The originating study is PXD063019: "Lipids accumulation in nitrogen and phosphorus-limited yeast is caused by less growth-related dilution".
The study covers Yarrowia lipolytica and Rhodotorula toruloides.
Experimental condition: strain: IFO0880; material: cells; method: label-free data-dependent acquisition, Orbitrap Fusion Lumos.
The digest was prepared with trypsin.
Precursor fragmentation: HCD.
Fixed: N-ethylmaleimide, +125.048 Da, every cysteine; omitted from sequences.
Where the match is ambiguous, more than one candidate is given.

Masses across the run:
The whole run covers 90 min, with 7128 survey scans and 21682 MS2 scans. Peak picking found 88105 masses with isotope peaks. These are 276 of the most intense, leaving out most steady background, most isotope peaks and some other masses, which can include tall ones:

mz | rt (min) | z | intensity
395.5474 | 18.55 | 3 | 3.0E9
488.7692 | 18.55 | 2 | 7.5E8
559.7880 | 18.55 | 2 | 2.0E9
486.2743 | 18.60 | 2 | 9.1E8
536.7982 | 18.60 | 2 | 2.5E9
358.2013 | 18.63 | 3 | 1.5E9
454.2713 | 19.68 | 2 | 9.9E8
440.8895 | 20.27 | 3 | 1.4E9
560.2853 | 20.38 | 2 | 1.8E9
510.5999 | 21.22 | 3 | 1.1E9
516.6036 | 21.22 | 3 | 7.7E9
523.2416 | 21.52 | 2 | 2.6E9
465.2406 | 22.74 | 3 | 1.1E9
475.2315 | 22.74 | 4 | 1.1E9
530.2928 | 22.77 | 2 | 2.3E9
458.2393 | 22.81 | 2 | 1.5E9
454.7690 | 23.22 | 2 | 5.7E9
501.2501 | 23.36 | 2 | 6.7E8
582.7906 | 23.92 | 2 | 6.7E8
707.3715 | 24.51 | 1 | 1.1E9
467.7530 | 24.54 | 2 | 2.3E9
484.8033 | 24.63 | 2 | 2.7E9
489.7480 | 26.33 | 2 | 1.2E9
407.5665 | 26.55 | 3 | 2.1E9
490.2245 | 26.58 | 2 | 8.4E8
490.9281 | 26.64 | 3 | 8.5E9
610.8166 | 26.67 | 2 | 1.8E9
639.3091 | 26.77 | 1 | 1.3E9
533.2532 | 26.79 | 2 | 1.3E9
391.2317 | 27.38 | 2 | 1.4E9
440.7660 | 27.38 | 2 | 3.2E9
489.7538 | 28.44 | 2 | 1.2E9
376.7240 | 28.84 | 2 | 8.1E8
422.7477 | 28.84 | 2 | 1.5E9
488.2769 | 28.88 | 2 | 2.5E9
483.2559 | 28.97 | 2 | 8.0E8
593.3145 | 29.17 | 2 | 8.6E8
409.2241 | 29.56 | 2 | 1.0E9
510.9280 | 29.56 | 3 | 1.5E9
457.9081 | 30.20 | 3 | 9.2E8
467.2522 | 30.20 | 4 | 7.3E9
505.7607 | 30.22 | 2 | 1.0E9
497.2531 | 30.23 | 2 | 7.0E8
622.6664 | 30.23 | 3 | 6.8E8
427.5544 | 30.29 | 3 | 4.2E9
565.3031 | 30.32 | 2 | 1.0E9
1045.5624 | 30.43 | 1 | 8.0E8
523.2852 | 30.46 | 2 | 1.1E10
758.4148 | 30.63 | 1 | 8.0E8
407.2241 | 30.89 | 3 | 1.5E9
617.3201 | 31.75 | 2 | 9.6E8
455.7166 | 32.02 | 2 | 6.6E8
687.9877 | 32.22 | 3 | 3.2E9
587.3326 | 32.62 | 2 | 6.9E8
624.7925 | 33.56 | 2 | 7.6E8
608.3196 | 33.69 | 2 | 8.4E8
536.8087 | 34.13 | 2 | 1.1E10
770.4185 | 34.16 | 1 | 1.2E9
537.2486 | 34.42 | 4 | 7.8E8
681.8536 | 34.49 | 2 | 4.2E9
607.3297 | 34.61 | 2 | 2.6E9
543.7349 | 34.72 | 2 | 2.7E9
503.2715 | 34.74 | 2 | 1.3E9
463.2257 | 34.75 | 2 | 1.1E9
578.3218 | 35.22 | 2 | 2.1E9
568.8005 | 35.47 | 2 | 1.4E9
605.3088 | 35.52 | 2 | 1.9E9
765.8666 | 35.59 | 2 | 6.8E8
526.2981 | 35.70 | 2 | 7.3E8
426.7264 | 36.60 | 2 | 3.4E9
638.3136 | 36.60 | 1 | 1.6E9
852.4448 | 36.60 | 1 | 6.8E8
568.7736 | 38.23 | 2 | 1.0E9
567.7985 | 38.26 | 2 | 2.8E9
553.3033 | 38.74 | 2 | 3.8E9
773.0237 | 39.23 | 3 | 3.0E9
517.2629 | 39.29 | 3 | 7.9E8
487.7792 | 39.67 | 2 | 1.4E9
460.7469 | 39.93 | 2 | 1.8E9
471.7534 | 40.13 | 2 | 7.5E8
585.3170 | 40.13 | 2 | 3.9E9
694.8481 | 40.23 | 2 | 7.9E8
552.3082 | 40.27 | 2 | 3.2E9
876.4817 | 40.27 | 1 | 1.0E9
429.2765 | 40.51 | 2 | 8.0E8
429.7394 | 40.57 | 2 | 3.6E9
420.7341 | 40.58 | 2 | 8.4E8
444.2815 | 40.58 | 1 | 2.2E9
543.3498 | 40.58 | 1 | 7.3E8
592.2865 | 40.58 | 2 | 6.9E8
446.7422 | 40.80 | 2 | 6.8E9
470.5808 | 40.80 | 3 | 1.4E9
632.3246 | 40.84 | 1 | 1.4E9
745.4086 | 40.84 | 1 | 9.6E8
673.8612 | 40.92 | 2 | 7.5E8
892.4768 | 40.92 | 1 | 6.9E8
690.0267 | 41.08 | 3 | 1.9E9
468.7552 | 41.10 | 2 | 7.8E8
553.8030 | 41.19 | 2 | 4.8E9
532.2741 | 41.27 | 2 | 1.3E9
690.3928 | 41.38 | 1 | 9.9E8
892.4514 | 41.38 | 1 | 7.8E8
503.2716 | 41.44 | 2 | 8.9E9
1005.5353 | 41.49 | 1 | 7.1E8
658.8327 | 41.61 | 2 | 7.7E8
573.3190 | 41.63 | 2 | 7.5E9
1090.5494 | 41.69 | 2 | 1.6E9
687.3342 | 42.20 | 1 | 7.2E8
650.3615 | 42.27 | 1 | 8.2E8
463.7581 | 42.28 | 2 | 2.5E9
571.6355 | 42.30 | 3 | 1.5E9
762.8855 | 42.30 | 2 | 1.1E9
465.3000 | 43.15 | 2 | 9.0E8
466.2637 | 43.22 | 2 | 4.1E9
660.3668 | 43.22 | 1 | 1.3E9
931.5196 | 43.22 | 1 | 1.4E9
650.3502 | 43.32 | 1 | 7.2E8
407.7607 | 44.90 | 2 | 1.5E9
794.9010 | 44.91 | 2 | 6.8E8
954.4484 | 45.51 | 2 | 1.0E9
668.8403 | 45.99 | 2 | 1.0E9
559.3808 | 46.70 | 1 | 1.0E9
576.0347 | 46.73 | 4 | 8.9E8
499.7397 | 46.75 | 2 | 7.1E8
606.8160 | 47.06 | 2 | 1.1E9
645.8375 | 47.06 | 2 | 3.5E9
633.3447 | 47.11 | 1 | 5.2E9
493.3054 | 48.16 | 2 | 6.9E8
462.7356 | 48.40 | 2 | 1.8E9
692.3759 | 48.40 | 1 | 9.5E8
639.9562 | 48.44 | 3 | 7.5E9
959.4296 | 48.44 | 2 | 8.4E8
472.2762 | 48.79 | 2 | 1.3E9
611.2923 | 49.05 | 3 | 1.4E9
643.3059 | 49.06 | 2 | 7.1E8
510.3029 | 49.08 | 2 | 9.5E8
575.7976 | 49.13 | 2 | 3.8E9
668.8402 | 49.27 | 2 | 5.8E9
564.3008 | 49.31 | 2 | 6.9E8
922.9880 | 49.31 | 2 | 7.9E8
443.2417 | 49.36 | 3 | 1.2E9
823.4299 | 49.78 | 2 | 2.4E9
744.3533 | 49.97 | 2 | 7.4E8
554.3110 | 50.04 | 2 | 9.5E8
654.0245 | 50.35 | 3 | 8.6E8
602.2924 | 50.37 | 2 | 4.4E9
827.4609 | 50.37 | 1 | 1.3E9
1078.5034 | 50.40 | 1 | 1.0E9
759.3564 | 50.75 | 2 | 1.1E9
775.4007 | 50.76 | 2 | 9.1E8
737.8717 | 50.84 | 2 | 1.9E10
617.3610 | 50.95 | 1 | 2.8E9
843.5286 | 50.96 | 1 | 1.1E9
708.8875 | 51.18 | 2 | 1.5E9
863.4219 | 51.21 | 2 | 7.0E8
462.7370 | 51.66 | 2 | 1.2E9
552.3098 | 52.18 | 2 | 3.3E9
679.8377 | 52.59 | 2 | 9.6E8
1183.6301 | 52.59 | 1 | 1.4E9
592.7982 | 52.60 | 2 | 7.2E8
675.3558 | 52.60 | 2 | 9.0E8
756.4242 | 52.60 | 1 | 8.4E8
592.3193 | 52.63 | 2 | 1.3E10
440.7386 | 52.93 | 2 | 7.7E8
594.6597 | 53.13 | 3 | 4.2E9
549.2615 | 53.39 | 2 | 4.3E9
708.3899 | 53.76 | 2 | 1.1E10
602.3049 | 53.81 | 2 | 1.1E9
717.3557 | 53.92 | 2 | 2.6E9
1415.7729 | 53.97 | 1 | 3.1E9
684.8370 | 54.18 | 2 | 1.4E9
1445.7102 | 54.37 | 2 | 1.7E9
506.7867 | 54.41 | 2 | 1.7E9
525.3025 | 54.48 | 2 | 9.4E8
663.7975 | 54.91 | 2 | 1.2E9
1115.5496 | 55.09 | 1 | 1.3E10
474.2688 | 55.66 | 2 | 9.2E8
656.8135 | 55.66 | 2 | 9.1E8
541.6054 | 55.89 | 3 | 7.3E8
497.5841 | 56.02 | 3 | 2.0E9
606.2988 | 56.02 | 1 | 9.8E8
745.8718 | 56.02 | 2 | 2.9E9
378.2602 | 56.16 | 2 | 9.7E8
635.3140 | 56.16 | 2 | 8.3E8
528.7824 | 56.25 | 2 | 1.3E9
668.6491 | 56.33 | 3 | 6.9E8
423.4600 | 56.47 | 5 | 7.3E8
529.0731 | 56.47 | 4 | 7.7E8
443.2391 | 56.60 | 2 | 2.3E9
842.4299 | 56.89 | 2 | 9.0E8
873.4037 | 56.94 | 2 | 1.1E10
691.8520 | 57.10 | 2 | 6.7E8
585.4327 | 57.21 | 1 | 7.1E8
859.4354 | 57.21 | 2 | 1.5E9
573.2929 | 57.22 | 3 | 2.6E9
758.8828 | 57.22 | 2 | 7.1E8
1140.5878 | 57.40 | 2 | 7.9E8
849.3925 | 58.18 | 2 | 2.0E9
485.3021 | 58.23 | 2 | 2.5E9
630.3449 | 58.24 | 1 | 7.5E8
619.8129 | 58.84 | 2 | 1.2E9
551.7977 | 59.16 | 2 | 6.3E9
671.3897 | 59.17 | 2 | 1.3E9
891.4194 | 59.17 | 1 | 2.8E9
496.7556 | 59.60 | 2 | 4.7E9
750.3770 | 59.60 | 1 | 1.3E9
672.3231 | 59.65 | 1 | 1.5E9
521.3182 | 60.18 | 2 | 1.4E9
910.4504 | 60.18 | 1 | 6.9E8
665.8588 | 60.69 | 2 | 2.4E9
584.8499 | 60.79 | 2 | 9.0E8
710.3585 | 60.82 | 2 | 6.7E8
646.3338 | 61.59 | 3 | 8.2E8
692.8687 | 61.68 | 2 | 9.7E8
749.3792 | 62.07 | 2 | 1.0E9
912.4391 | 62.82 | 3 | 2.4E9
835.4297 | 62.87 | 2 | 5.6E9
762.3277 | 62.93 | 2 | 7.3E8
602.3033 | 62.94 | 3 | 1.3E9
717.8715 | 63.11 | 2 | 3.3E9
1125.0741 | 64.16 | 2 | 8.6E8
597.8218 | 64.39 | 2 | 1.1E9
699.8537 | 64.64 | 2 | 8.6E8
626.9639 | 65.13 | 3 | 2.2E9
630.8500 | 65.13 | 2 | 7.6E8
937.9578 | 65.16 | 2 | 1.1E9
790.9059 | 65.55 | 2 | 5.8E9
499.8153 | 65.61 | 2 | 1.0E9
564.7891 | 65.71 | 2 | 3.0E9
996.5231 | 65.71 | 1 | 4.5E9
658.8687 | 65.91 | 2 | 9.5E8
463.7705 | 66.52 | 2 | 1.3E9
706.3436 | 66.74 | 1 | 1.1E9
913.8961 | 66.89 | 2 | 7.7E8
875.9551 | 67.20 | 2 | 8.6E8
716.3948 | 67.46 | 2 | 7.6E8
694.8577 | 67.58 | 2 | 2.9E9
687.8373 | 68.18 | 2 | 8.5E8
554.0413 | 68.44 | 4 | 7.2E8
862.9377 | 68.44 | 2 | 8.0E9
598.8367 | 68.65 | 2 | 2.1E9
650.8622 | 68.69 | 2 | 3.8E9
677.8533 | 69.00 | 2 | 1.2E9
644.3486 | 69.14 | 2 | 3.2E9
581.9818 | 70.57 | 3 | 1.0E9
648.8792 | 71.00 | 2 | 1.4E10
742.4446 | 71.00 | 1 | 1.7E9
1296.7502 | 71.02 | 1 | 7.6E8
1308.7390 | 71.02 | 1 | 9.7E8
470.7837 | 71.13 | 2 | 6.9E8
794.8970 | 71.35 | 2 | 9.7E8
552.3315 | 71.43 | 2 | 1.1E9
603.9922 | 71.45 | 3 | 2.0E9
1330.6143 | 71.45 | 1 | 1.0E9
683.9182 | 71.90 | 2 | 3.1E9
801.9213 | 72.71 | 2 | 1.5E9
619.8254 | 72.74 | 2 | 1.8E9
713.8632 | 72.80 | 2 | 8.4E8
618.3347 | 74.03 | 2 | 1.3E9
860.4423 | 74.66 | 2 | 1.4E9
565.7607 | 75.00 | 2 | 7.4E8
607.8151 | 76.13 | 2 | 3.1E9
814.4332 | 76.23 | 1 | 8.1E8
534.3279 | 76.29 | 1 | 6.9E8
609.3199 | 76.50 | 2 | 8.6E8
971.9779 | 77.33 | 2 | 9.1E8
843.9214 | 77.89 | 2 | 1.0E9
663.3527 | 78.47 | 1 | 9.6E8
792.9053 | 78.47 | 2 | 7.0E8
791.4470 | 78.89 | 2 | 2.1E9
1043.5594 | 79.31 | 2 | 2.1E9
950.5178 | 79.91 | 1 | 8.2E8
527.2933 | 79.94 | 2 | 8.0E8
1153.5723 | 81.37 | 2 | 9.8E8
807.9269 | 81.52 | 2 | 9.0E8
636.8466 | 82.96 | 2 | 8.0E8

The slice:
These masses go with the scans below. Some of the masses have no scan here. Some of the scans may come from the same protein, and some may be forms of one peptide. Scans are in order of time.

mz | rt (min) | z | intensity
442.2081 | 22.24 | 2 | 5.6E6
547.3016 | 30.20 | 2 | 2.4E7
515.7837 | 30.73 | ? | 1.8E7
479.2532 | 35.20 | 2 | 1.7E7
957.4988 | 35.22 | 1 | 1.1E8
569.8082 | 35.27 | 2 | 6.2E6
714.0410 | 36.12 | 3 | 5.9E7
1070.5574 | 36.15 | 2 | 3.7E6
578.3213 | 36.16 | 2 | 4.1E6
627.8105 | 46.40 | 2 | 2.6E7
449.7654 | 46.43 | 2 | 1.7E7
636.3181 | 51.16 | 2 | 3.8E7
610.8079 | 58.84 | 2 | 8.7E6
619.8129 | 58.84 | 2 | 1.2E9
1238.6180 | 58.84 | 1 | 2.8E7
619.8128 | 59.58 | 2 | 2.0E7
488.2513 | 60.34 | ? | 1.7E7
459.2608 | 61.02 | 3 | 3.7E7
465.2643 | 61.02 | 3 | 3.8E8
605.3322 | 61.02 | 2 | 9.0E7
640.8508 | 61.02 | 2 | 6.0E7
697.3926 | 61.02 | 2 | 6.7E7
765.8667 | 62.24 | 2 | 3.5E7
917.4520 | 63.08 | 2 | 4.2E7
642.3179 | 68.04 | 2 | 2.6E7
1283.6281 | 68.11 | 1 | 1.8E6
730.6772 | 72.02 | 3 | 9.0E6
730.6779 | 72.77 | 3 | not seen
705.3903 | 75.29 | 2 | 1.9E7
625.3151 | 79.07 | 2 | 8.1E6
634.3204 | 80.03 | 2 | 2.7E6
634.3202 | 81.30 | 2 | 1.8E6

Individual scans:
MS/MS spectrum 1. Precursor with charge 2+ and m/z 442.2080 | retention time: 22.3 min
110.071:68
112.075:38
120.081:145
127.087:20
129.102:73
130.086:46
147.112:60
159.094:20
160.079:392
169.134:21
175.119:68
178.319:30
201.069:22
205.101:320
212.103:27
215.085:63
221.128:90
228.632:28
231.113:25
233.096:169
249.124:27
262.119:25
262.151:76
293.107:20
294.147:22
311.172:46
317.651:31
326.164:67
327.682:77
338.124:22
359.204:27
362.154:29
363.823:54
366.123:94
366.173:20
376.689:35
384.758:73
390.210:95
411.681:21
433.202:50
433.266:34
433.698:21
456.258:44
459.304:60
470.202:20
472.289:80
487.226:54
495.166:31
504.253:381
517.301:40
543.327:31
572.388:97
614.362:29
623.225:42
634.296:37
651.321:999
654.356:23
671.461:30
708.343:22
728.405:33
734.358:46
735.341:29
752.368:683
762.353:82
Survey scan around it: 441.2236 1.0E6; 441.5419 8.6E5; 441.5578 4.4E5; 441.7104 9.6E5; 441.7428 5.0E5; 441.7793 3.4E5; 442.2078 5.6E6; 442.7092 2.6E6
Call: MTFNQSR
Certainty: near certain
Peak identities: 651.321 = y5; 752.368 = y6; 504.253 = y4; 205.101 = a2; 233.096 = b2; 120.081 = Imm-F; 390.210 = y3; 221.128 = int. TF-28; 262.151 = y2; 175.119 = y1; 326.164 = y5^2; 215.085 = b2-18; 487.226 = y4-17; 433.202 = prec-18^2; 734.358 = y6-18; 634.296 = y5-17; 376.689 = y6^2; 317.651 = y5-17^2; 362.154 = b3-18; 735.341 = y6-17; 249.124 = int. TF; 231.113 = int. TF-18; 262.119 = int. FN; 433.698 = prec-17^2

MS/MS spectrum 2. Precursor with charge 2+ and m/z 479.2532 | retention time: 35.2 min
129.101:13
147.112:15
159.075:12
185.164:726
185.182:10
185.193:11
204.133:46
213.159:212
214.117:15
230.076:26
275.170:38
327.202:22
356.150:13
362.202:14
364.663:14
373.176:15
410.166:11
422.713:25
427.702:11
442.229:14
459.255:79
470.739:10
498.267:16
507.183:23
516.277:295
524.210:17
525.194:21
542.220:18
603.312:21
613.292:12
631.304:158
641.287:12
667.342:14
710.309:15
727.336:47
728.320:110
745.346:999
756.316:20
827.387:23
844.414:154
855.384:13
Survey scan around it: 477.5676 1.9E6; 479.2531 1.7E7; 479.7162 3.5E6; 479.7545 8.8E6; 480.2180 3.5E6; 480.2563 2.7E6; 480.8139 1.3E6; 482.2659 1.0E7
Call: LVNDGPSAGK
Certainty: near certain
Peak identities: 745.346 = y8; 185.164 = a2; 516.277 = y6; 213.159 = b2; 631.304 = y7; 844.414 = y9; 728.320 = y8-17; 459.255 = y5; 727.336 = y8-18; 204.133 = y2; 275.170 = y3; 230.076 = int. ND; 422.713 = y9^2; 827.387 = y9-17; 327.202 = b3; 498.267 = y6-18; 147.112 = y1; 373.176 = y8^2; 214.117 = int. VN; 364.663 = y8-17^2; 362.202 = y4; 442.229 = b4; 129.101 = y1-18; 613.292 = y7-18; 159.075 = int. SA; 470.739 = prec-17^2

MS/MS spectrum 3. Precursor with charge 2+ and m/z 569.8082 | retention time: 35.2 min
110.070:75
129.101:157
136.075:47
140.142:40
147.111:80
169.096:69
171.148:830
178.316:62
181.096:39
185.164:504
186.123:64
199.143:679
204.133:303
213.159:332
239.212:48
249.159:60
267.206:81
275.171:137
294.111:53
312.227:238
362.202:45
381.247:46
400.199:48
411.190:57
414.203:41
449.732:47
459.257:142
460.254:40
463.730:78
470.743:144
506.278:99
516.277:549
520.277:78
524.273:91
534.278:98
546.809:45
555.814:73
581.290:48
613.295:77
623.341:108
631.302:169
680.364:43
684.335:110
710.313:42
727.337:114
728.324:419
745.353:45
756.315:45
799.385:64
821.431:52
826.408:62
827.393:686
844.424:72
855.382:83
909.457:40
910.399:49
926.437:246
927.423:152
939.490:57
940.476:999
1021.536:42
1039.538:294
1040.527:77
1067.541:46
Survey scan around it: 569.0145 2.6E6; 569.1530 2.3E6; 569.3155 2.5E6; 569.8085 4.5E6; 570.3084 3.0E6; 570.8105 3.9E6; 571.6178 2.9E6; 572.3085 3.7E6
Against scan 2, the neutral mass is about 181.11 Da heavier. Shared peaks include that scan's y1, y2, y3, y4, y5, y6 and y7. Moved by the same mass: scan 2's b4 to 623.341 (b6 here).
Call: VVLVN[-17.0265]DGPSAGK
Certainty: likely
Peak identities: 940.476 = y10; 171.148 = a2; 827.393 = y9; 199.143 = b2; 516.277 = y6; 185.164 = int. VL-28; 728.324 = y8; 213.159 = int. VL; 204.133 = y2; 1039.538 = y11; 312.227 = b3; 631.302 = y7; 129.101 = y1-18; 470.743 = y10^2; 459.257 = y5; 275.171 = y3; 623.341 = b6; 147.111 = y1; 520.277 = y11^2; 613.295 = y7-18; 186.123 = y2-18; 362.202 = y4; 680.364 = b7; 1021.536 = y11-18; 710.313 = y8-18; 414.203 = y9^2

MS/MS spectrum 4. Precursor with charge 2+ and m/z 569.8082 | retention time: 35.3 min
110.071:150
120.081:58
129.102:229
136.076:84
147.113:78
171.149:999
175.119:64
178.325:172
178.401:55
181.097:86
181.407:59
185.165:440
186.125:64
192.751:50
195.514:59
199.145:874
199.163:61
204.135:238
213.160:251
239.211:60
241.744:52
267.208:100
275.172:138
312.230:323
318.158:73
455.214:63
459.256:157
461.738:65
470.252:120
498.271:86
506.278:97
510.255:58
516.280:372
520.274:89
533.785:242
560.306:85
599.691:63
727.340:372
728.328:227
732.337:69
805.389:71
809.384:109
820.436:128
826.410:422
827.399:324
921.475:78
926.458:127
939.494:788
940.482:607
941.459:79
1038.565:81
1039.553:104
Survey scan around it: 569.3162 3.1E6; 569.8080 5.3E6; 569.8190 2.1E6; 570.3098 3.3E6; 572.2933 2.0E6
Relative to scan 2, the neutral mass is about 181.11 Da heavier. Shared peaks include that scan's y1, y2, y3, y5 and y6.
Call: VVLVN[-17.0265]DGPSAGK
Certainty: likely
Peak identities: 171.149 = a2; 199.145 = b2; 940.482 = y10; 185.165 = int. VL-28; 516.280 = y6; 827.399 = y9; 312.230 = b3; 213.160 = int. VL; 204.135 = y2; 129.102 = y1-18; 728.328 = y8; 459.256 = y5; 275.172 = y3; 809.384 = y9-18; 1039.553 = y11; 520.274 = y11^2; 498.271 = y6-18; 147.113 = y1; 461.738 = y10-18^2; 186.125 = y2-18

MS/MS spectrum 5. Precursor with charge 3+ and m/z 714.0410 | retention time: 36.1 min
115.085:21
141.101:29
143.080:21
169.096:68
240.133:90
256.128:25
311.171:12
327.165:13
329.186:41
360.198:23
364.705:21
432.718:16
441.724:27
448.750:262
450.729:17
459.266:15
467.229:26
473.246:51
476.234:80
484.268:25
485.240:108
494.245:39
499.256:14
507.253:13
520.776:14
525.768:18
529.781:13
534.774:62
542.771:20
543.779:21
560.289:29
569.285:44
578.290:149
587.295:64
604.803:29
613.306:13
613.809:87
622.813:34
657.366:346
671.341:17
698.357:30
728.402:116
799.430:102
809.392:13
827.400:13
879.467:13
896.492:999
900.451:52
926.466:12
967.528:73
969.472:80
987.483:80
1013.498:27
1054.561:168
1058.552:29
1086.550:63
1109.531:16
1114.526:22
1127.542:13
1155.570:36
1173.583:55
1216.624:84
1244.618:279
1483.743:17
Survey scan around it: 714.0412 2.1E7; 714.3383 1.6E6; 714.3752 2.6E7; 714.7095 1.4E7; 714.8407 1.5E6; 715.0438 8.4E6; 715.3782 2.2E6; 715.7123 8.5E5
Call: AASSRPGATTSVSAPAAPTVGAGR
Certainty: near certain
Peak identities: 896.492 = y10; 657.366 = y7; 1244.618 = b14; 448.750 = y10^2; 1054.561 = y12; 578.290 = b13-18^2; 728.402 = y8; 485.240 = b11-18^2; 240.133 = int. APA; 613.809 = b14-18^2; 1216.624 = a14; 969.472 = b11-18; 987.483 = b11; 967.528 = y11; 169.096 = int. AP; 587.295 = b13^2; 1086.550 = b12; 534.774 = b12-18^2; 1173.583 = b13; 900.451 = b10; 473.246 = b5; 329.186 = y7^2; 494.245 = b11^2; 1155.570 = b13-18; 622.813 = b14^2; 698.357 = b8; 1058.552 = a12; 141.101 = int. AP-28; 441.724 = b10-18^2; 484.268 = y11^2; 256.128 = int. SAP; 360.198 = y4; 364.705 = y8^2; 143.080 = b2; 115.085 = a2; 543.779 = b12^2; 450.729 = b10^2; 1483.743 = b17; 671.341 = b15^2; 459.266 = y5; 327.165 = int. PGAT; 879.467 = y10-17; 311.171 = int. APAA

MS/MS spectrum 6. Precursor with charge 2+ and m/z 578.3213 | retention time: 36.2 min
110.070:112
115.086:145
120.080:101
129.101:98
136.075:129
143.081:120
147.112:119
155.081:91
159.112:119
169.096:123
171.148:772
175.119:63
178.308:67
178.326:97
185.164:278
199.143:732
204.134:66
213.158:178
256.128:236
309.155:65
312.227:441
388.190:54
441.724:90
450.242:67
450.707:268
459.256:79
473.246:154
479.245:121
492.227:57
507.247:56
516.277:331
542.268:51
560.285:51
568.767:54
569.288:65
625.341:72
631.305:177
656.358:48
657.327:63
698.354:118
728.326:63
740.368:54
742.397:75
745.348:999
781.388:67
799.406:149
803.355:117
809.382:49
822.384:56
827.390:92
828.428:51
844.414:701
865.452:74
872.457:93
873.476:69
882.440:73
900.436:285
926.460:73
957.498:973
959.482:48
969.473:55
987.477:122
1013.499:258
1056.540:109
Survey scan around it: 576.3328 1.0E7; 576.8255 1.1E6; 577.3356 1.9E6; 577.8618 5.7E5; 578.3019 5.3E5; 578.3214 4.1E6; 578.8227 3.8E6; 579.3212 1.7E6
Compared with scan 2, this peptide measures about 198.14 Da heavier. The peaks in common include scan 2's y1, y2, y5, y6, y7, y8 and y9.
Call: VVLVNDGPSAGK
Certainty: near certain
Peak identities: 745.348 = y8; 957.498 = y10; 171.148 = a2; 199.143 = b2; 844.414 = y9; 312.227 = b3; 516.277 = y6; 185.164 = int. VL-28; 256.128 = int. PSA; 213.158 = int. VL; 631.305 = y7; 479.245 = y10^2; 147.112 = y1; 129.101 = y1-18; 827.390 = y9-17; 155.081 = int. GP; 459.256 = y5; 204.134 = y2; 728.326 = y8-17

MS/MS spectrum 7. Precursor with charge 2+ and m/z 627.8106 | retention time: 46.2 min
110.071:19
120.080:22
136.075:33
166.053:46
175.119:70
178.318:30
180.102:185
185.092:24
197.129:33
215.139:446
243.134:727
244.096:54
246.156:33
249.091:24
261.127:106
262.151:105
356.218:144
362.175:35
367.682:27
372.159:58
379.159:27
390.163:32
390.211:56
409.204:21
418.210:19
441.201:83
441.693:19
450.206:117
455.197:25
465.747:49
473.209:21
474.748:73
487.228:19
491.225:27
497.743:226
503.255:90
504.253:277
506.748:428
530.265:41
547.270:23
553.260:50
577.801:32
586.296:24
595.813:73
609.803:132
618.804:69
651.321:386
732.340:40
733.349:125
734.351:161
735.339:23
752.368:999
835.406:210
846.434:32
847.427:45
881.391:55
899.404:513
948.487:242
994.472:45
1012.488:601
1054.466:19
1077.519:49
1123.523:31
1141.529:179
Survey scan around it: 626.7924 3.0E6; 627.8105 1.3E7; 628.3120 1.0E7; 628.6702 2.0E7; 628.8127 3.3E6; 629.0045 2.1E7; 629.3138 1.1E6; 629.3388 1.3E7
Against scan 1, this peptide measures about 371.21 Da heavier. Recurring here: that scan's y1, y2, y3, y4, y5 and y6.
Call: IELM[+15.9949]TFNQSR
Certainty: near certain
Peak identities: 752.368 = y6; 243.134 = b2; 1012.488 = y8; 899.404 = y7; 215.139 = a2; 506.748 = y8^2; 651.321 = y5; 504.253 = y4; 948.487 = y8-64; 497.743 = y8-18^2; 835.406 = y7-64; 1141.529 = y9; 734.351 = y6-18; 356.218 = b3; 450.206 = y7^2; 261.127 = int. LM[+15.9949]; 262.151 = y2; 503.255 = b4; 441.201 = y7-18^2; 595.813 = prec-64^2; 474.748 = y8-64^2; 175.119 = y1; 618.804 = prec-18^2; 390.211 = y3; 881.391 = y7-18; 994.472 = y8-18; 362.175 = int. LM[+15.9949]T; 1123.523 = y9-18; 367.682 = y6-18^2; 491.225 = int. TFNQ; 249.091 = int. M[+15.9949]T; 586.296 = b5-18; 735.339 = y6-17; 120.080 = Imm-F; 487.228 = y4-17; 441.693 = y7-17^2; 418.210 = y7-64^2

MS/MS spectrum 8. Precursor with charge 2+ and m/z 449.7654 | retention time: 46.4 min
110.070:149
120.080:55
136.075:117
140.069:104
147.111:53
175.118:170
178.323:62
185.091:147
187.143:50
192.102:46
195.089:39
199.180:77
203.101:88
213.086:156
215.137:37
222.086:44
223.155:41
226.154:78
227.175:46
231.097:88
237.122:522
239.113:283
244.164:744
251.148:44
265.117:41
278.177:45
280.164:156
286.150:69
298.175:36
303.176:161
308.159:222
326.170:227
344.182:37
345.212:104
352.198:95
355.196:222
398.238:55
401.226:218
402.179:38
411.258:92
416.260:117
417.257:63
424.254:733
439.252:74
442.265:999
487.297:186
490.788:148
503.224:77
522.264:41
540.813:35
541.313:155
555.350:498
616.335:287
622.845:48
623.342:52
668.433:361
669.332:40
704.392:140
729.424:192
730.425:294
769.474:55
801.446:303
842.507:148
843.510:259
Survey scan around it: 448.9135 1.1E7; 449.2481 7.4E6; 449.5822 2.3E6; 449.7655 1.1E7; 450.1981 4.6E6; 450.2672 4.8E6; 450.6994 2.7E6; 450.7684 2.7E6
Call: ETLLPTPK
Certainty: near certain
Peak identities: 442.265 = y4; 244.164 = y2; 424.254 = y4-18; 555.350 = y5; 668.433 = y6; 326.170 = b3-18; 213.086 = b2-18; 345.212 = y3; 203.101 = a2; 231.097 = b2; 226.154 = y2-18; 199.180 = int. LL-28; 439.252 = b4-18; 769.474 = y7; 147.111 = y1; 187.143 = int. TL-28; 227.175 = int. LL; 278.177 = y5^2; 344.182 = b3; 215.137 = int. TL
Probably mixed in: TYTHIIEAIQR/3 at m/z 448.91, with 175.118 = y1; 265.117 = b2; 303.176 = y2; 416.260 = y3; 487.297 = y4; 503.224 = b4; 616.335 = y5; 729.424 = y6; 842.507 = y7

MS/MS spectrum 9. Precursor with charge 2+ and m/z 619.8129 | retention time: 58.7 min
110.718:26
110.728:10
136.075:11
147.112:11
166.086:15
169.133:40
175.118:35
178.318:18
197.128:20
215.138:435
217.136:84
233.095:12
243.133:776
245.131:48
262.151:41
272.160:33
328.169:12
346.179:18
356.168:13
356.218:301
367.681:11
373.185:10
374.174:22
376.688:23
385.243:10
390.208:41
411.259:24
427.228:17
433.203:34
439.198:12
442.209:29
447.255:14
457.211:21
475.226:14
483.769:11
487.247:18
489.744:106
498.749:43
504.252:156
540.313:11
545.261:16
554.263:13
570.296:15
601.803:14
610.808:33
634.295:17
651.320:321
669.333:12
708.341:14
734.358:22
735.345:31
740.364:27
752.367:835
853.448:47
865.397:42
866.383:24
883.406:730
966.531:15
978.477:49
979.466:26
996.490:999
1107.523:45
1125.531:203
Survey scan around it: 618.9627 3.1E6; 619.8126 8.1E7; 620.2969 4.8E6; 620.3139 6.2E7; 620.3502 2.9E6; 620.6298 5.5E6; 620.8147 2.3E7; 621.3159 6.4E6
Relative to scan 7, this peptide measures about 16.00 Da lighter. The peaks in common include that scan's b2, b3, y1, y2, y3, y4, y5 and y6. Moved by the same mass, divided by the ion's charge: that scan's y7 to 883.406, y7^2 to 442.209, y8 to 996.490, y8^2 to 498.749, y9 to 1125.531.
Call: IELMTFNQSR
Certainty: near certain
Peak identities: 996.490 = y8; 752.367 = y6; 243.133 = b2; 883.406 = y7; 215.138 = a2; 651.320 = y5; 356.218 = b3; 1125.531 = y9; 504.252 = y4; 489.744 = y8-18^2; 217.136 = int. LM-28; 978.477 = y8-18; 245.131 = int. LM; 1107.523 = y9-18; 498.749 = y8^2; 865.397 = y7-18; 262.151 = y2; 390.208 = y3; 175.118 = y1; 433.203 = y7-18^2; 610.808 = prec-18^2; 735.345 = y6-17; 442.209 = y7^2; 979.466 = y8-17; 866.383 = y7-17; 376.688 = y6^2; 734.358 = y6-18; 374.174 = int. ELM; 346.179 = int. LMT; 634.295 = y5-17; 570.296 = b5-18; 554.263 = y9-18^2; 233.095 = int. MT; 328.169 = int. LMT-18; 367.681 = y6-18^2; 373.185 = y3-17

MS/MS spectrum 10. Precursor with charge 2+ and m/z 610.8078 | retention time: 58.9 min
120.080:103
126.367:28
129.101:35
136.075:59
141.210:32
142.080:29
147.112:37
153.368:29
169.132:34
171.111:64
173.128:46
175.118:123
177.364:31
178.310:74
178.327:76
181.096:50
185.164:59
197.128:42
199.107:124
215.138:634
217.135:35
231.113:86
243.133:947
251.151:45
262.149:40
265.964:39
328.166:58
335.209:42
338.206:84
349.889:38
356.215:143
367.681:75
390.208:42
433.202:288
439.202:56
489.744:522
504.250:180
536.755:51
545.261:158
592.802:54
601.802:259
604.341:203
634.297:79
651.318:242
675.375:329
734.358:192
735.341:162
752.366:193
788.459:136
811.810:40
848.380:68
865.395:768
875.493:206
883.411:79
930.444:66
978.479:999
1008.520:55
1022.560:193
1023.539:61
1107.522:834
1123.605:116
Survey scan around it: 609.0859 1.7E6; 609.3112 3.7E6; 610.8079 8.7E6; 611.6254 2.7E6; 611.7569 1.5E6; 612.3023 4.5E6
Relative to scan 9, the neutral mass is about 18.01 Da lighter. Shared peaks include that scan's b2, b3, y1, y2, y3, y4 and y5. Moved by the same mass, divided by the ion's charge: scan 9's y6 to 734.358, y6^2 to 367.681, y7 to 865.395, y7^2 to 433.202, y8 to 978.479.
Call: IELMT[-18.0106]FNQSR
Certainty: likely
Peak identities: 978.479 = y8; 243.133 = b2; 1107.522 = y9; 865.395 = y7; 215.138 = a2; 489.744 = y8^2; 433.202 = y7^2; 601.802 = prec-18^2; 651.318 = y5; 734.358 = y6; 504.250 = y4; 545.261 = y9-18^2; 356.215 = b3; 175.118 = y1; 120.080 = Imm-F; 231.113 = int. T[-18.0106]F; 338.206 = b3-18; 634.297 = y5-17; 367.681 = y6^2; 328.166 = int. LMT[-18.0106]; 390.208 = y3; 262.149 = y2

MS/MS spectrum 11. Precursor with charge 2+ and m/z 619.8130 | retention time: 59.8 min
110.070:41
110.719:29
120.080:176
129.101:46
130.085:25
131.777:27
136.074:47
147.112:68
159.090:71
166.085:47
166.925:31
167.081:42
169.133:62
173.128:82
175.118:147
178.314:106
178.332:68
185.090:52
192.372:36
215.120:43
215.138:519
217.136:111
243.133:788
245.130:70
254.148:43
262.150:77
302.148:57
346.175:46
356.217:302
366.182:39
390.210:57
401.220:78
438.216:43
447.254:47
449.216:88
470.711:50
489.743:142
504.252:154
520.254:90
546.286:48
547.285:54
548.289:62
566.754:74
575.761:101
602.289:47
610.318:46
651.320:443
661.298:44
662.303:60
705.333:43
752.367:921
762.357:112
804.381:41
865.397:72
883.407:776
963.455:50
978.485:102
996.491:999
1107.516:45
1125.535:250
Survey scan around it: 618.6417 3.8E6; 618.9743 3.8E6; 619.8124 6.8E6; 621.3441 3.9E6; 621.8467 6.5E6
The same precursor as scan 9. The peaks in common include scan 9's y2, y3, y4, y5, y6, y7, y8 and y9.
Call: IELMTFNQSR
Certainty: near certain
Peak identities: 996.491 = y8; 752.367 = y6; 243.133 = b2; 883.407 = y7; 215.138 = a2; 651.320 = y5; 356.217 = b3; 1125.535 = y9; 120.080 = Imm-F; 504.252 = y4; 175.118 = y1; 489.743 = y8-18^2; 217.136 = int. LM-28; 978.485 = y8-18; 262.150 = y2; 865.397 = y7-18; 245.130 = int. LM; 390.210 = y3; 1107.516 = y9-18

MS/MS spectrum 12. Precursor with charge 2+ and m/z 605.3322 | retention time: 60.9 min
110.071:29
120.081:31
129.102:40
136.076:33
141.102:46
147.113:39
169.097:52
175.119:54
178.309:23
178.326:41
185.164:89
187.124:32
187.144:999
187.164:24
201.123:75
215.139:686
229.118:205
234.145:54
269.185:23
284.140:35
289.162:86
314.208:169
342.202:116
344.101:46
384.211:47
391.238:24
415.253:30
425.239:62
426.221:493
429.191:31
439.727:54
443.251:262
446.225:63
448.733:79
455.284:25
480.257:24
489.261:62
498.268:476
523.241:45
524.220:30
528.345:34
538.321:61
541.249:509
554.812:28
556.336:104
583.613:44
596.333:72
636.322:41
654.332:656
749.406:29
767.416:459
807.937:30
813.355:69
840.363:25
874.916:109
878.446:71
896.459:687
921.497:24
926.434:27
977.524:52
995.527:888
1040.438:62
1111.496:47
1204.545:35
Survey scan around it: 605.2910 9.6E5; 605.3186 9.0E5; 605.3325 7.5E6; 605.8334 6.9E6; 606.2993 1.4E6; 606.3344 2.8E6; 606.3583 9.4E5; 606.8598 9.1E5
Call: TIVEIIDHNR
Certainty: near certain
Peak identities: 187.144 = a2; 995.527 = y8; 896.459 = y7; 215.139 = b2; 654.332 = y5; 541.249 = y4; 426.221 = y3; 498.268 = y8^2; 767.416 = y6; 443.251 = b4; 229.118 = int. VE; 314.208 = b3; 342.202 = int. IVE; 556.336 = b5; 289.162 = y2; 448.733 = y7^2; 201.123 = int. VE-28; 596.333 = prec-18^2; 878.446 = y7-18; 425.239 = b4-18; 489.261 = y8-18^2; 538.321 = b5-18; 175.119 = y1; 439.727 = y7-18^2; 977.524 = y8-18; 384.211 = y6^2; 523.241 = y4-18; 636.322 = y5-18; 524.220 = y4-17; 415.253 = a4; 110.071 = Imm-H; 749.406 = y6-18; 554.812 = y9^2; 455.284 = int. IVEI; 921.497 = b8

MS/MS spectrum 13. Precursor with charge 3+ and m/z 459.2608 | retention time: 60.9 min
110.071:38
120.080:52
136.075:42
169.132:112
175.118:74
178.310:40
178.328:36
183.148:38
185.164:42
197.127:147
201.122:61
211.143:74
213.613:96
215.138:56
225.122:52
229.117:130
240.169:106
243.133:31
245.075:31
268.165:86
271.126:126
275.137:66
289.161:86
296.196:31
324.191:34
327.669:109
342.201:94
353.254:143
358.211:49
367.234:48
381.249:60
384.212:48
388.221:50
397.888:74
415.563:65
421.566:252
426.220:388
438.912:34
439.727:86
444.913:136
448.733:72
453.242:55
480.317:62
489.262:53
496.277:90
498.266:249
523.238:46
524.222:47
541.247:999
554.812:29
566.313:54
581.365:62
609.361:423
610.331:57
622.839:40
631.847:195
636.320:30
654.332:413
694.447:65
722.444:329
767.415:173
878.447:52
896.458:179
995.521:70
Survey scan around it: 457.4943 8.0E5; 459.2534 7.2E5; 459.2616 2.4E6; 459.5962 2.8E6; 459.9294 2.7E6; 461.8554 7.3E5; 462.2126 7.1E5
Compared with scan 12, this peptide measures about 166.11 Da heavier. The two peak together, so the shorter may have broken off the longer in the ion source. Shared peaks include that scan's y5, y6, y6^2, y7, y7^2, y8, y8^2 and y9^2. Shifted by that mass: that scan's b2 to 381.249 (b4 here), b3 to 480.317 (b5 here), b4 to 609.361 (b6 here), b5 to 722.444 (b7 here).
Call: LAT[-18.0106]IVEIIDHNR
Certainty: very likely
Peak identities: 541.247 = y4; 609.361 = b6; 654.332 = y5; 426.220 = y3; 722.444 = b7; 421.566 = y11^3; 498.266 = y8^2; 631.847 = y11^2; 896.458 = y7; 767.415 = y6; 197.127 = int. T[-18.0106]I; 353.254 = a4; 229.117 = int. VE; 271.126 = y4^2; 169.132 = int. T[-18.0106]I-28; 327.669 = y5^2; 240.169 = a3; 213.613 = y3^2; 342.201 = int. IVE; 289.161 = y2; 268.165 = b3; 439.727 = y7-18^2; 175.118 = y1; 397.888 = y10^3; 448.733 = y7^2; 995.521 = y8; 694.447 = a7; 581.365 = a6; 480.317 = b5; 201.122 = int. VE-28; 381.249 = b4; 215.138 = int. EI-28; 489.262 = y8-18^2; 225.122 = int. EI-18; 878.447 = y7-18; 367.234 = int. AT[-18.0106]IV; 384.212 = y6^2; 524.222 = y4-17; 523.238 = y4-18; 622.839 = y11-18^2; 110.071 = Imm-H; 324.191 = int. IVE-18; 243.133 = int. EI; 296.196 = int. T[-18.0106]IV; 636.320 = y5-18; 554.812 = y9^2

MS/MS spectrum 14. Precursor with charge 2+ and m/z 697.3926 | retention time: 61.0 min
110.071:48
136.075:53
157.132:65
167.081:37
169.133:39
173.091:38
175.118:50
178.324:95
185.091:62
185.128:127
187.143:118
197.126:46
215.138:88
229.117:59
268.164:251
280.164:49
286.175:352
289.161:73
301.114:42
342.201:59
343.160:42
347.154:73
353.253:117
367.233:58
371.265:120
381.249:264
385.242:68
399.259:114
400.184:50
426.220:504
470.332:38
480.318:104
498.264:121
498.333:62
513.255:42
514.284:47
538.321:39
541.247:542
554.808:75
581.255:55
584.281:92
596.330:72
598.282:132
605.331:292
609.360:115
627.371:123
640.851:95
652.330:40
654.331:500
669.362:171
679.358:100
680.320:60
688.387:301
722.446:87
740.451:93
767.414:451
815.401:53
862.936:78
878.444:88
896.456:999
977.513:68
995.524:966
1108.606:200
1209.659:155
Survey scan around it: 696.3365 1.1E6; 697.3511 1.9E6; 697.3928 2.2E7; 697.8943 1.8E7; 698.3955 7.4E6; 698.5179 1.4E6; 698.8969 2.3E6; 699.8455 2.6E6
Relative to scan 13, this peptide measures about 18.01 Da heavier. The peaks in common include that scan's y3, y4, y5, y6, y7, y8, y8^2 and y9^2. Moved by the same mass, divided by the ion's charge: scan 13's b3 to 286.175, b4 to 399.259, b6 to 627.371, b7 to 740.451, y11^2 to 640.851.
Call: LATIVEIIDHNR
Certainty: near certain
Peak identities: 896.456 = y7; 995.524 = y8; 541.247 = y4; 426.220 = y3; 654.331 = y5; 767.414 = y6; 286.175 = b3; 688.387 = prec-18^2; 605.331 = y10^2; 381.249 = b4-18; 268.164 = b3-18; 1108.606 = y9; 1209.659 = y10; 185.128 = b2; 627.371 = b6; 498.264 = y8^2; 371.265 = a4; 187.143 = int. TI-28; 609.360 = b6-18; 399.259 = b4; 480.318 = b5-18; 640.851 = y11^2; 740.451 = b7; 215.138 = int. TI; 878.444 = y7-18; 722.446 = b7-18; 554.808 = y9^2; 289.161 = y2; 596.330 = y10-18^2; 385.242 = int. ATIV; 977.513 = y8-18; 157.132 = a2; 342.201 = int. IVE; 229.117 = int. VE; 175.118 = y1; 110.071 = Imm-H; 197.126 = int. TI-18; 173.091 = int. AT

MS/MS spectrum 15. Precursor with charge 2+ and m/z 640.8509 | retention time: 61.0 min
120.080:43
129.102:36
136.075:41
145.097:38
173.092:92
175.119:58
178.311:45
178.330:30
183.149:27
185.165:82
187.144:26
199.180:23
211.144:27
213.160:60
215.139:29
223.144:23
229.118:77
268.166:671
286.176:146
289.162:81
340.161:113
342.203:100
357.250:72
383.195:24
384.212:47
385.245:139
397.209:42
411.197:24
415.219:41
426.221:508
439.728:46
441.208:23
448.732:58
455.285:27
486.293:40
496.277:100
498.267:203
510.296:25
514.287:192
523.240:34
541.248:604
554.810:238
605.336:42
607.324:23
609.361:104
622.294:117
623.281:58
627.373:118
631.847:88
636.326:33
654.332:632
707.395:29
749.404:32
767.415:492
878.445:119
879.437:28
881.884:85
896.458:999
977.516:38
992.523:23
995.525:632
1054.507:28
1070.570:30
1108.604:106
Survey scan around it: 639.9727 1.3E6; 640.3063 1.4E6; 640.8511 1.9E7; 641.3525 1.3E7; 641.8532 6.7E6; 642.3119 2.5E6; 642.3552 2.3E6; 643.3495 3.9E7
Compared with scan 12, this peptide measures about 71.04 Da heavier. The two peak together, so the shorter may have broken off the longer in the ion source. Shared peaks include that scan's y5, y6, y6^2, y7, y7^2, y8, y8^2 and y9^2. Shifted by that mass: that scan's b2 to 286.176 (b3 here), b3 to 385.245 (b4 here), b4 to 514.287 (b5 here), b5 to 627.373 (b6 here).
Call: ATIVEIIDHNR
Certainty: near certain
Peak identities: 896.458 = y7; 268.166 = b3-18; 654.332 = y5; 995.525 = y8; 541.248 = y4; 426.221 = y3; 767.415 = y6; 554.810 = y9^2; 498.267 = y8^2; 514.287 = b5; 286.176 = b3; 385.245 = b4; 878.445 = y7-18; 627.373 = b6; 1108.604 = y9; 609.361 = b6-18; 342.203 = int. IVE; 496.277 = b5-18; 173.092 = b2; 631.847 = prec-18^2; 185.165 = int. IV-28; 289.162 = y2; 229.118 = int. VE; 357.250 = a4; 213.160 = int. IV; 448.732 = y7^2; 175.119 = y1; 384.212 = y6^2; 439.728 = y7-18^2; 605.336 = y10^2; 486.293 = a5; 145.097 = a2; 977.516 = y8-18; 523.240 = y4-18; 636.326 = y5-18; 749.404 = y6-18; 215.139 = int. TI; 879.437 = y7-17; 455.285 = int. IVEI; 187.144 = int. TI-28

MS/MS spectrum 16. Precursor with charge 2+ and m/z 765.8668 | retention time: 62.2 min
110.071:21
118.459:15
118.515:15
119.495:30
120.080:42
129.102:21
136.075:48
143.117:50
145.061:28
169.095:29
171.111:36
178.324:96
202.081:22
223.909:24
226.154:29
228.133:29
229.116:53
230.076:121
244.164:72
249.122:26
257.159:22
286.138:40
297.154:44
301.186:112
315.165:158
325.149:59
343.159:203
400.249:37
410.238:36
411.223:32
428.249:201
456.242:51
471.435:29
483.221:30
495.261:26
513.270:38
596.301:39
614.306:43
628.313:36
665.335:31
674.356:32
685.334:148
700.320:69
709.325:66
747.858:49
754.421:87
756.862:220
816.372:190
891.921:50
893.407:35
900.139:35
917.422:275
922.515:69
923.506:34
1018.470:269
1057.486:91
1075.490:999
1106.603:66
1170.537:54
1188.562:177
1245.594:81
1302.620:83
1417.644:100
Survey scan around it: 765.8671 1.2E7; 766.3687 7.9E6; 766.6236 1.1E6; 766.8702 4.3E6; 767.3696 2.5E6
Call: LN[+0.9840]GGLGTTMGCVGPK
Certainty: near certain
Peak identities: 1075.490 = y10; 917.422 = y8; 1018.470 = y9; 756.862 = prec-18^2; 343.159 = b4; 428.249 = a5; 816.372 = y7; 1188.562 = y11; 315.165 = a4; 685.334 = y6; 230.076 = int. N[+0.9840]GG; 301.186 = y3; 1417.644 = y14; 1057.486 = y10-18; 1302.620 = y13; 1245.594 = y12; 244.164 = y2; 700.320 = y14-18^2; 709.325 = y14^2; 325.149 = b4-18; 229.116 = b2; 456.242 = b5; 143.117 = int. GL-28; 614.306 = b7; 286.138 = b3; 596.301 = b7-18; 513.270 = b6; 400.249 = y4; 628.313 = y5; 171.111 = int. GL; 228.133 = int. GGL; 226.154 = y2-18; 495.261 = b6-18; 129.102 = y1-18

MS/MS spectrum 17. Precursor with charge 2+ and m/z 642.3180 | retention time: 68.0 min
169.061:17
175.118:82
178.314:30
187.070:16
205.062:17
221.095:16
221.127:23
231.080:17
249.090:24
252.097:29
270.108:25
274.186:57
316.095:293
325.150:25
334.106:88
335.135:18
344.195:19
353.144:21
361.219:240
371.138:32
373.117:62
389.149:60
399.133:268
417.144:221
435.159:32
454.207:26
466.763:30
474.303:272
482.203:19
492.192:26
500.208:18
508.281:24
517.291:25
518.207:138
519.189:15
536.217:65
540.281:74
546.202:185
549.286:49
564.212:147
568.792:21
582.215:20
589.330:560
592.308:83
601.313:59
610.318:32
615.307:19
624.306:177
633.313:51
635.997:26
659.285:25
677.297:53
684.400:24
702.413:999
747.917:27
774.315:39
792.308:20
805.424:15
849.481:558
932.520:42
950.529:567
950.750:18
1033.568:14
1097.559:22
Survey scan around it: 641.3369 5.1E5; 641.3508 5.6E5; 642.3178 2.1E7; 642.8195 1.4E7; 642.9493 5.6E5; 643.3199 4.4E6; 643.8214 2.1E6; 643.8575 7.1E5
Call: EGM[+15.9949]TFLDLSVR
Certainty: near certain
Peak identities: 702.413 = y6; 950.529 = y8; 589.330 = y5; 849.481 = y7; 316.095 = b3-18; 474.303 = y4; 361.219 = y3; 417.144 = b4-18; 564.212 = b5-18; 334.106 = b3; 175.118 = y1; 540.281 = y9-18^2; 274.186 = y2; 677.297 = b6-18; 633.313 = prec-18^2; 549.286 = y9^2; 932.520 = y8-18; 610.318 = prec-64^2; 466.763 = y8-18^2; 270.108 = b3-64; 517.291 = y9-64^2; 249.090 = int. M[+15.9949]T; 684.400 = y6-18; 1097.559 = y9; 568.792 = y10-18^2; 344.195 = y3-17; 205.062 = int. GM[+15.9949]; 169.061 = b2-18; 231.080 = int. M[+15.9949]T-18; 187.070 = b2; 221.095 = int. M[+15.9949]T-28; 1033.568 = y9-64

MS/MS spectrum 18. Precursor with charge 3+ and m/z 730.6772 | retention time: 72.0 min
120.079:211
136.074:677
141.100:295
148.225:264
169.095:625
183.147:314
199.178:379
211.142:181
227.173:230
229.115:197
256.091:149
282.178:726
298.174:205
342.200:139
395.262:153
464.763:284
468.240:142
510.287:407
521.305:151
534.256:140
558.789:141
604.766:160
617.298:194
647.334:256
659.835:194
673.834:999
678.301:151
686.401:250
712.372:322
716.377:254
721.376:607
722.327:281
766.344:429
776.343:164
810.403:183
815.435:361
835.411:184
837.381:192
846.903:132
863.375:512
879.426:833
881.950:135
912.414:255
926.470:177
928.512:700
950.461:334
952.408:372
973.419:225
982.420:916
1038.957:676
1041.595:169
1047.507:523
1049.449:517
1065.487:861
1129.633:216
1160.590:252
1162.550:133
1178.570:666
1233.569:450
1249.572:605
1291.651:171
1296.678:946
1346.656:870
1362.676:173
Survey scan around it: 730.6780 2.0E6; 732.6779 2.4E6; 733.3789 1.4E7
Call: ILEHM[+15.9949]HSSGAEFLMEVTDK
Certainty: very likely
Peak identities: 982.420 = y17^2; 1038.957 = y18^2; 199.178 = a2; 722.327 = y6; 227.173 = b2; 973.419 = y17-18^2; 120.079 = Imm-F; 835.411 = y7; 604.766 = b11^2; 678.301 = b12^2

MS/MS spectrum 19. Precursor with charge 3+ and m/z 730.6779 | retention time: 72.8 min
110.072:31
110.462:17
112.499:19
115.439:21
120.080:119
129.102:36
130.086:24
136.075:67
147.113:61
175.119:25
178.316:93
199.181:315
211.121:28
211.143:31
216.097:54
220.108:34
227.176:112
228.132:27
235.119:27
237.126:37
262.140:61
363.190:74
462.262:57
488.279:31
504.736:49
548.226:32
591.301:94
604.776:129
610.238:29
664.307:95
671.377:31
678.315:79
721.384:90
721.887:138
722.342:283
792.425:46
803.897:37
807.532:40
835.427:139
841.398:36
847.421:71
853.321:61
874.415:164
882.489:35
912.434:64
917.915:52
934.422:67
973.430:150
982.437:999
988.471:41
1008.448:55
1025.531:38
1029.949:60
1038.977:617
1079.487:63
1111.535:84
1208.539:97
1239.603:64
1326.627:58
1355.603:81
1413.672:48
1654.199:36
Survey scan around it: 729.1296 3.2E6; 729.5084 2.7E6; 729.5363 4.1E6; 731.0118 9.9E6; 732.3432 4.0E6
Same precursor as scan 18. Shared peaks include that scan's b2, b11^2, b12^2, y6, y7, y17^2 and y18^2.
Call: ILEHM[+15.9949]HSSGAEFLMEVTDK
Certainty: near certain
Peak identities: 982.437 = y17^2; 1038.977 = y18^2; 199.181 = a2; 722.342 = y6; 973.430 = y17-18^2; 835.427 = y7; 604.776 = b11^2; 120.080 = Imm-F; 227.176 = b2; 1208.539 = b11; 591.301 = y5; 1111.535 = y9; 1355.603 = b12; 678.315 = b12^2; 363.190 = y3; 1239.603 = y11; 1079.487 = b10; 262.140 = y2; 147.113 = y1; 1326.627 = y12; 462.262 = y4; 1008.448 = b9; 216.097 = int. SGA; 917.915 = y16^2; 504.736 = b9^2; 1413.672 = y13; 129.102 = y1-18; 110.072 = Imm-H; 130.086 = y1-17

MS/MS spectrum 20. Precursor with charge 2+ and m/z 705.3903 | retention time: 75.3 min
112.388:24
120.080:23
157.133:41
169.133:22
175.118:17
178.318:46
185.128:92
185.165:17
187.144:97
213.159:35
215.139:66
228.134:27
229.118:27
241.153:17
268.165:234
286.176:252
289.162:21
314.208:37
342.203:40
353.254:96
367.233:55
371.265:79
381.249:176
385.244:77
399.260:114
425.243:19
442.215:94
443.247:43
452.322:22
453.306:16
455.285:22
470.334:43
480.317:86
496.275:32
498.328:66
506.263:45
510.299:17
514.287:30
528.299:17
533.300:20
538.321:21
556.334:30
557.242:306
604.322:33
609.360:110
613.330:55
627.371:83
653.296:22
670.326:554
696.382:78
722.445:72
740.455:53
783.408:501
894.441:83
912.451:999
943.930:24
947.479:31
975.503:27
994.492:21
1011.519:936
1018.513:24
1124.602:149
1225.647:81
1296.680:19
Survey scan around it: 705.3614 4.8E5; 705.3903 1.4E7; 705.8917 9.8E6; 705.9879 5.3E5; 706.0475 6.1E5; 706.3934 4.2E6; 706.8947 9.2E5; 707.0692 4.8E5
Against scan 14, the neutral mass is about 16.00 Da heavier. Shared peaks include scan 14's b2, b3, b4, b6, b7, y1 and y2. Shifted by that mass: scan 14's y3 to 442.215, y4 to 557.242, y5 to 670.326, y6 to 783.408, y7 to 912.451.
Call: LATIVEIIDH[+15.9949]NR
Certainty: very likely
Peak identities: 912.451 = y7; 1011.519 = y8; 670.326 = y5; 783.408 = y6; 557.242 = y4; 286.176 = b3; 268.165 = b3-18; 381.249 = b4-18; 1124.602 = y9; 399.260 = b4; 609.360 = b6-18; 187.144 = int. TI-28; 442.215 = y3; 185.128 = b2; 480.317 = b5-18; 894.441 = y7-18; 627.371 = b6; 1225.647 = y10; 371.265 = a4; 696.382 = prec-18^2; 385.244 = int. ATIV; 722.445 = b7-18; 498.328 = b5; 215.139 = int. TI; 613.330 = y10^2; 740.455 = b7; 506.263 = y8^2; 443.247 = int. TIVE; 470.334 = a5; 157.133 = a2; 342.203 = int. IVE; 314.208 = int. TIV; 213.159 = int. IV; 604.322 = y10-18^2; 229.118 = int. VE; 653.296 = y5-17; 455.285 = int. IVEI; 289.162 = y2; 994.492 = y8-17; 1296.680 = y11; 185.165 = int. IV-28; 175.118 = y1

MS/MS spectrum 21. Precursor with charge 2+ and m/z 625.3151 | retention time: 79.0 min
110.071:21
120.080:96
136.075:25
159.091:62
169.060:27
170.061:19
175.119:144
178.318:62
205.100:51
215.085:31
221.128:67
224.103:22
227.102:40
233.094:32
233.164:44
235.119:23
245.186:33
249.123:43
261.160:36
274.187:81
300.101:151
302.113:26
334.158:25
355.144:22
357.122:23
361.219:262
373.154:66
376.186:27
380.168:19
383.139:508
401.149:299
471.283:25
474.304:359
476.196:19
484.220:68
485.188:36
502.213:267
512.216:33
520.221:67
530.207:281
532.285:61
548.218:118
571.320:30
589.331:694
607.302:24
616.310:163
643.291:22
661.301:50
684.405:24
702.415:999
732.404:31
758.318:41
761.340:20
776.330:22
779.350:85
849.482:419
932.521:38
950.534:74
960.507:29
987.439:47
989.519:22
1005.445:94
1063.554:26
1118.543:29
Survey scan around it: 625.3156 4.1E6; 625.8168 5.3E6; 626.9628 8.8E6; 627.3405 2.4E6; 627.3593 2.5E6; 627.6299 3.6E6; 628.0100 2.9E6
Compared with scan 17, this peptide measures about 34.01 Da lighter. Shared peaks include scan 17's y1, y2, y3, y4, y5, y6, y7 and y8. Shifted by that mass: that scan's b3 to 300.101.
Call: [-18.0106]-EGMTFLDLSVR
Certainty: likely
Peak identities: 702.415 = y6; 589.331 = y5; 383.139 = b4-18; 849.482 = y7; 474.304 = y4; 401.149 = b4; 530.207 = b5-18; 361.219 = y3; 616.310 = prec-18^2; 300.101 = b3; 175.119 = y1; 548.218 = b5; 120.080 = Imm-F; 274.187 = y2; 950.534 = y8; 221.128 = int. TF-28; 520.221 = a5; 373.154 = a4; 532.285 = y9-18^2; 205.100 = int. MT-28; 661.301 = b6; 233.164 = int. FL-28; 249.123 = int. TF; 758.318 = b7-18; 932.521 = y8-18; 261.160 = int. FL; 233.094 = int. MT; 215.085 = int. MT-18; 571.320 = y5-18; 376.186 = int. FLD; 169.060 = b2; 1063.554 = y9-18; 684.405 = y6-18; 643.291 = b6-18; 776.330 = b7

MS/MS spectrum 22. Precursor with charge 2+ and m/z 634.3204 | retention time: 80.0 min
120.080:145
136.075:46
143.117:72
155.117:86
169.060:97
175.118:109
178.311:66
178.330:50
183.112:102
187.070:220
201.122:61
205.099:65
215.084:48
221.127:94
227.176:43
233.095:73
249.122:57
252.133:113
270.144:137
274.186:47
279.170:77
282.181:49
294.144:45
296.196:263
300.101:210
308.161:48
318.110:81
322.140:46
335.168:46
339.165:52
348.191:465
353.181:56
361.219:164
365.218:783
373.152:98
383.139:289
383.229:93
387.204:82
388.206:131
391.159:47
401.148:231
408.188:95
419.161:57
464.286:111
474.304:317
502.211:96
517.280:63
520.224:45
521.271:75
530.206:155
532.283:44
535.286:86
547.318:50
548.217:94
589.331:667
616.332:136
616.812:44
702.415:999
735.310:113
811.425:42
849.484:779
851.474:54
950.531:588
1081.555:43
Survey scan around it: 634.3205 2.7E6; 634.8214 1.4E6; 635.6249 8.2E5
Against scan 17, the neutral mass is about 16.00 Da lighter. Shared peaks include that scan's y1, y2, y3, y4, y5, y6, y7 and y8. Moved by the same mass: that scan's b3 to 318.110, y9 to 1081.555.
Call: EGMTFLDLSVR
Certainty: near certain
Peak identities: 702.415 = y6; 849.484 = y7; 589.331 = y5; 950.531 = y8; 474.304 = y4; 401.148 = b4-18; 187.070 = b2; 300.101 = b3-18; 361.219 = y3; 120.080 = Imm-F; 175.118 = y1; 183.112 = int. LS-18; 169.060 = b2-18; 548.217 = b5-18; 221.127 = int. TF-28; 318.110 = b3; 233.095 = int. MT; 205.099 = int. MT-28; 201.122 = int. LS; 249.122 = int. TF; 419.161 = b4; 215.084 = int. MT-18; 274.186 = y2; 532.283 = y9-18^2; 1081.555 = y9

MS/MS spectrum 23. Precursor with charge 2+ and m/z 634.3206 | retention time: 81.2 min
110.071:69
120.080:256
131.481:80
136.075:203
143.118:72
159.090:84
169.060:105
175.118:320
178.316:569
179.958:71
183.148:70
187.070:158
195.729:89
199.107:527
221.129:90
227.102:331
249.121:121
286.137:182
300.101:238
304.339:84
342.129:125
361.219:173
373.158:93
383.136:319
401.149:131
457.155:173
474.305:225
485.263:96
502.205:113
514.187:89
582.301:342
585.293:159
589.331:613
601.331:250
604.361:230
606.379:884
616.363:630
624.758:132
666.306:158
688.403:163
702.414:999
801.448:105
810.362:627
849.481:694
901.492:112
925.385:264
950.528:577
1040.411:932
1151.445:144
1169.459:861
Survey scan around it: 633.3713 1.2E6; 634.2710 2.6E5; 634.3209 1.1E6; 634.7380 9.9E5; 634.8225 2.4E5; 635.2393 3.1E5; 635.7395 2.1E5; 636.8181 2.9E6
Same precursor as scan 22. Recurring here: scan 22's b2, y1, y3, y4, y5, y6, y7 and y8.
Call: EGMTFLDLSVR
Certainty: near certain
Peak identities: 702.414 = y6; 849.481 = y7; 589.331 = y5; 950.528 = y8; 175.118 = y1; 120.080 = Imm-F; 300.101 = b3-18; 474.305 = y4; 361.219 = y3; 187.070 = b2; 401.149 = b4-18; 169.060 = b2-18

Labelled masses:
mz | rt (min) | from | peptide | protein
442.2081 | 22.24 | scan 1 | MTFNQSR | UTP--glucose-1-phosphate uridylyltransferase (A0A0K3CVX1)
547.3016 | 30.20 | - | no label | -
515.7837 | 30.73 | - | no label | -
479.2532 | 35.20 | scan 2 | LVNDGPSAGK | RHTO0S05e01002g1_1 (A0A061AZX1)
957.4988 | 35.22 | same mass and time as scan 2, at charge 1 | LVNDGPSAGK | RHTO0S05e01002g1_1 (A0A061AZX1)
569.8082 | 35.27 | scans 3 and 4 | VVLVN[-17.0265]DGPSAGK (uncertain) | RHTO0S05e01002g1_1 (A0A061AZX1), if the peptide is right
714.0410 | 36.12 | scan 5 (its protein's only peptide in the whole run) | AASSRPGATTSVSAPAAPTVGAGR | Histone deacetylation protein Rxt3-domain containing protein (A0A2T0A499) (rests on one peptide)
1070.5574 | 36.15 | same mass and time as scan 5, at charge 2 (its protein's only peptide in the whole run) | AASSRPGATTSVSAPAAPTVGAGR | Histone deacetylation protein Rxt3-domain containing protein (A0A2T0A499) (rests on one peptide)
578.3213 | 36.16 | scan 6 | VVLVNDGPSAGK | RHTO0S05e01002g1_1 (A0A061AZX1)
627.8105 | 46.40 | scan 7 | IELM[+15.9949]TFNQSR | UTP--glucose-1-phosphate uridylyltransferase (A0A0K3CVX1)
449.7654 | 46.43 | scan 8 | ETLLPTPK | UTP--glucose-1-phosphate uridylyltransferase (A0A0K3CVX1)
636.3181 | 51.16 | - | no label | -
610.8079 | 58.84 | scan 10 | IELMT[-18.0106]FNQSR (uncertain) | UTP--glucose-1-phosphate uridylyltransferase (A0A0K3CVX1), if the peptide is right
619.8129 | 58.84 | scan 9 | IELMTFNQSR | UTP--glucose-1-phosphate uridylyltransferase (A0A0K3CVX1)
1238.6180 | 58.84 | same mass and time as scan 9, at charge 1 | IELMTFNQSR | UTP--glucose-1-phosphate uridylyltransferase (A0A0K3CVX1)
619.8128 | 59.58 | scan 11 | IELMTFNQSR | UTP--glucose-1-phosphate uridylyltransferase (A0A0K3CVX1)
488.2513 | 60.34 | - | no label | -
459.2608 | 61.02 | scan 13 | LAT[-18.0106]IVEIIDHNR | RHTO0S05e01002g1_1 (A0A061AZX1)
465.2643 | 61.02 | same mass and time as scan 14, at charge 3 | LATIVEIIDHNR | RHTO0S05e01002g1_1 (A0A061AZX1)
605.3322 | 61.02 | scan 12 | TIVEIIDHNR | RHTO0S05e01002g1_1 (A0A061AZX1)
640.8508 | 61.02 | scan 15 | ATIVEIIDHNR | RHTO0S05e01002g1_1 (A0A061AZX1)
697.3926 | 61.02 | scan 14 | LATIVEIIDHNR | RHTO0S05e01002g1_1 (A0A061AZX1)
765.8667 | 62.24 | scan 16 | LN[+0.9840]GGLGTTMGCVGPK | UTP--glucose-1-phosphate uridylyltransferase (A0A0K3CVX1)
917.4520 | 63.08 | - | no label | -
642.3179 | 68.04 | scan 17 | EGM[+15.9949]TFLDLSVR | UTP--glucose-1-phosphate uridylyltransferase (A0A0K3CVX1)
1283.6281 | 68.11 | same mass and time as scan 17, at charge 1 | EGM[+15.9949]TFLDLSVR | UTP--glucose-1-phosphate uridylyltransferase (A0A0K3CVX1)
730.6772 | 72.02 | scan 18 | ILEHM[+15.9949]HSSGAEFLMEVTDK | UTP--glucose-1-phosphate uridylyltransferase (A0A0K3CVX1)
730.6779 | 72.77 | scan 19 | ILEHM[+15.9949]HSSGAEFLMEVTDK | UTP--glucose-1-phosphate uridylyltransferase (A0A0K3CVX1)
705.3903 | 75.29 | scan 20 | LATIVEIIDH[+15.9949]NR | RHTO0S05e01002g1_1 (A0A061AZX1)
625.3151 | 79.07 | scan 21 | [-18.0106]-EGMTFLDLSVR (uncertain) | UTP--glucose-1-phosphate uridylyltransferase (A0A0K3CVX1), if the peptide is right
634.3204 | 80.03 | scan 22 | EGMTFLDLSVR | UTP--glucose-1-phosphate uridylyltransferase (A0A0K3CVX1)
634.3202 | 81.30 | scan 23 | EGMTFLDLSVR | UTP--glucose-1-phosphate uridylyltransferase (A0A0K3CVX1)

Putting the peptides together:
- Scans 1, 7, 8, 9, 11, 16, 17, 18, 19, 22 and 23: 6 peptides of UTP--glucose-1-phosphate uridylyltransferase (FGENESH: predicted gene_17.195, A0A0K3CVX1). These scans cover residues 108-122, 129-139, 178-187, 194-201 and 255-273 of its 1046 residues. Scans 10 and 21 may belong here too.
- Scans 2, 6, 12, 13, 14, 15 and 20: 5 peptides of RHTO0S05e01002g1_1 (AAT19DRAFT_15054, A0A061AZX1). These scans cover residues 15-38 of its 138 residues. Scans 3 and 4 may belong here too.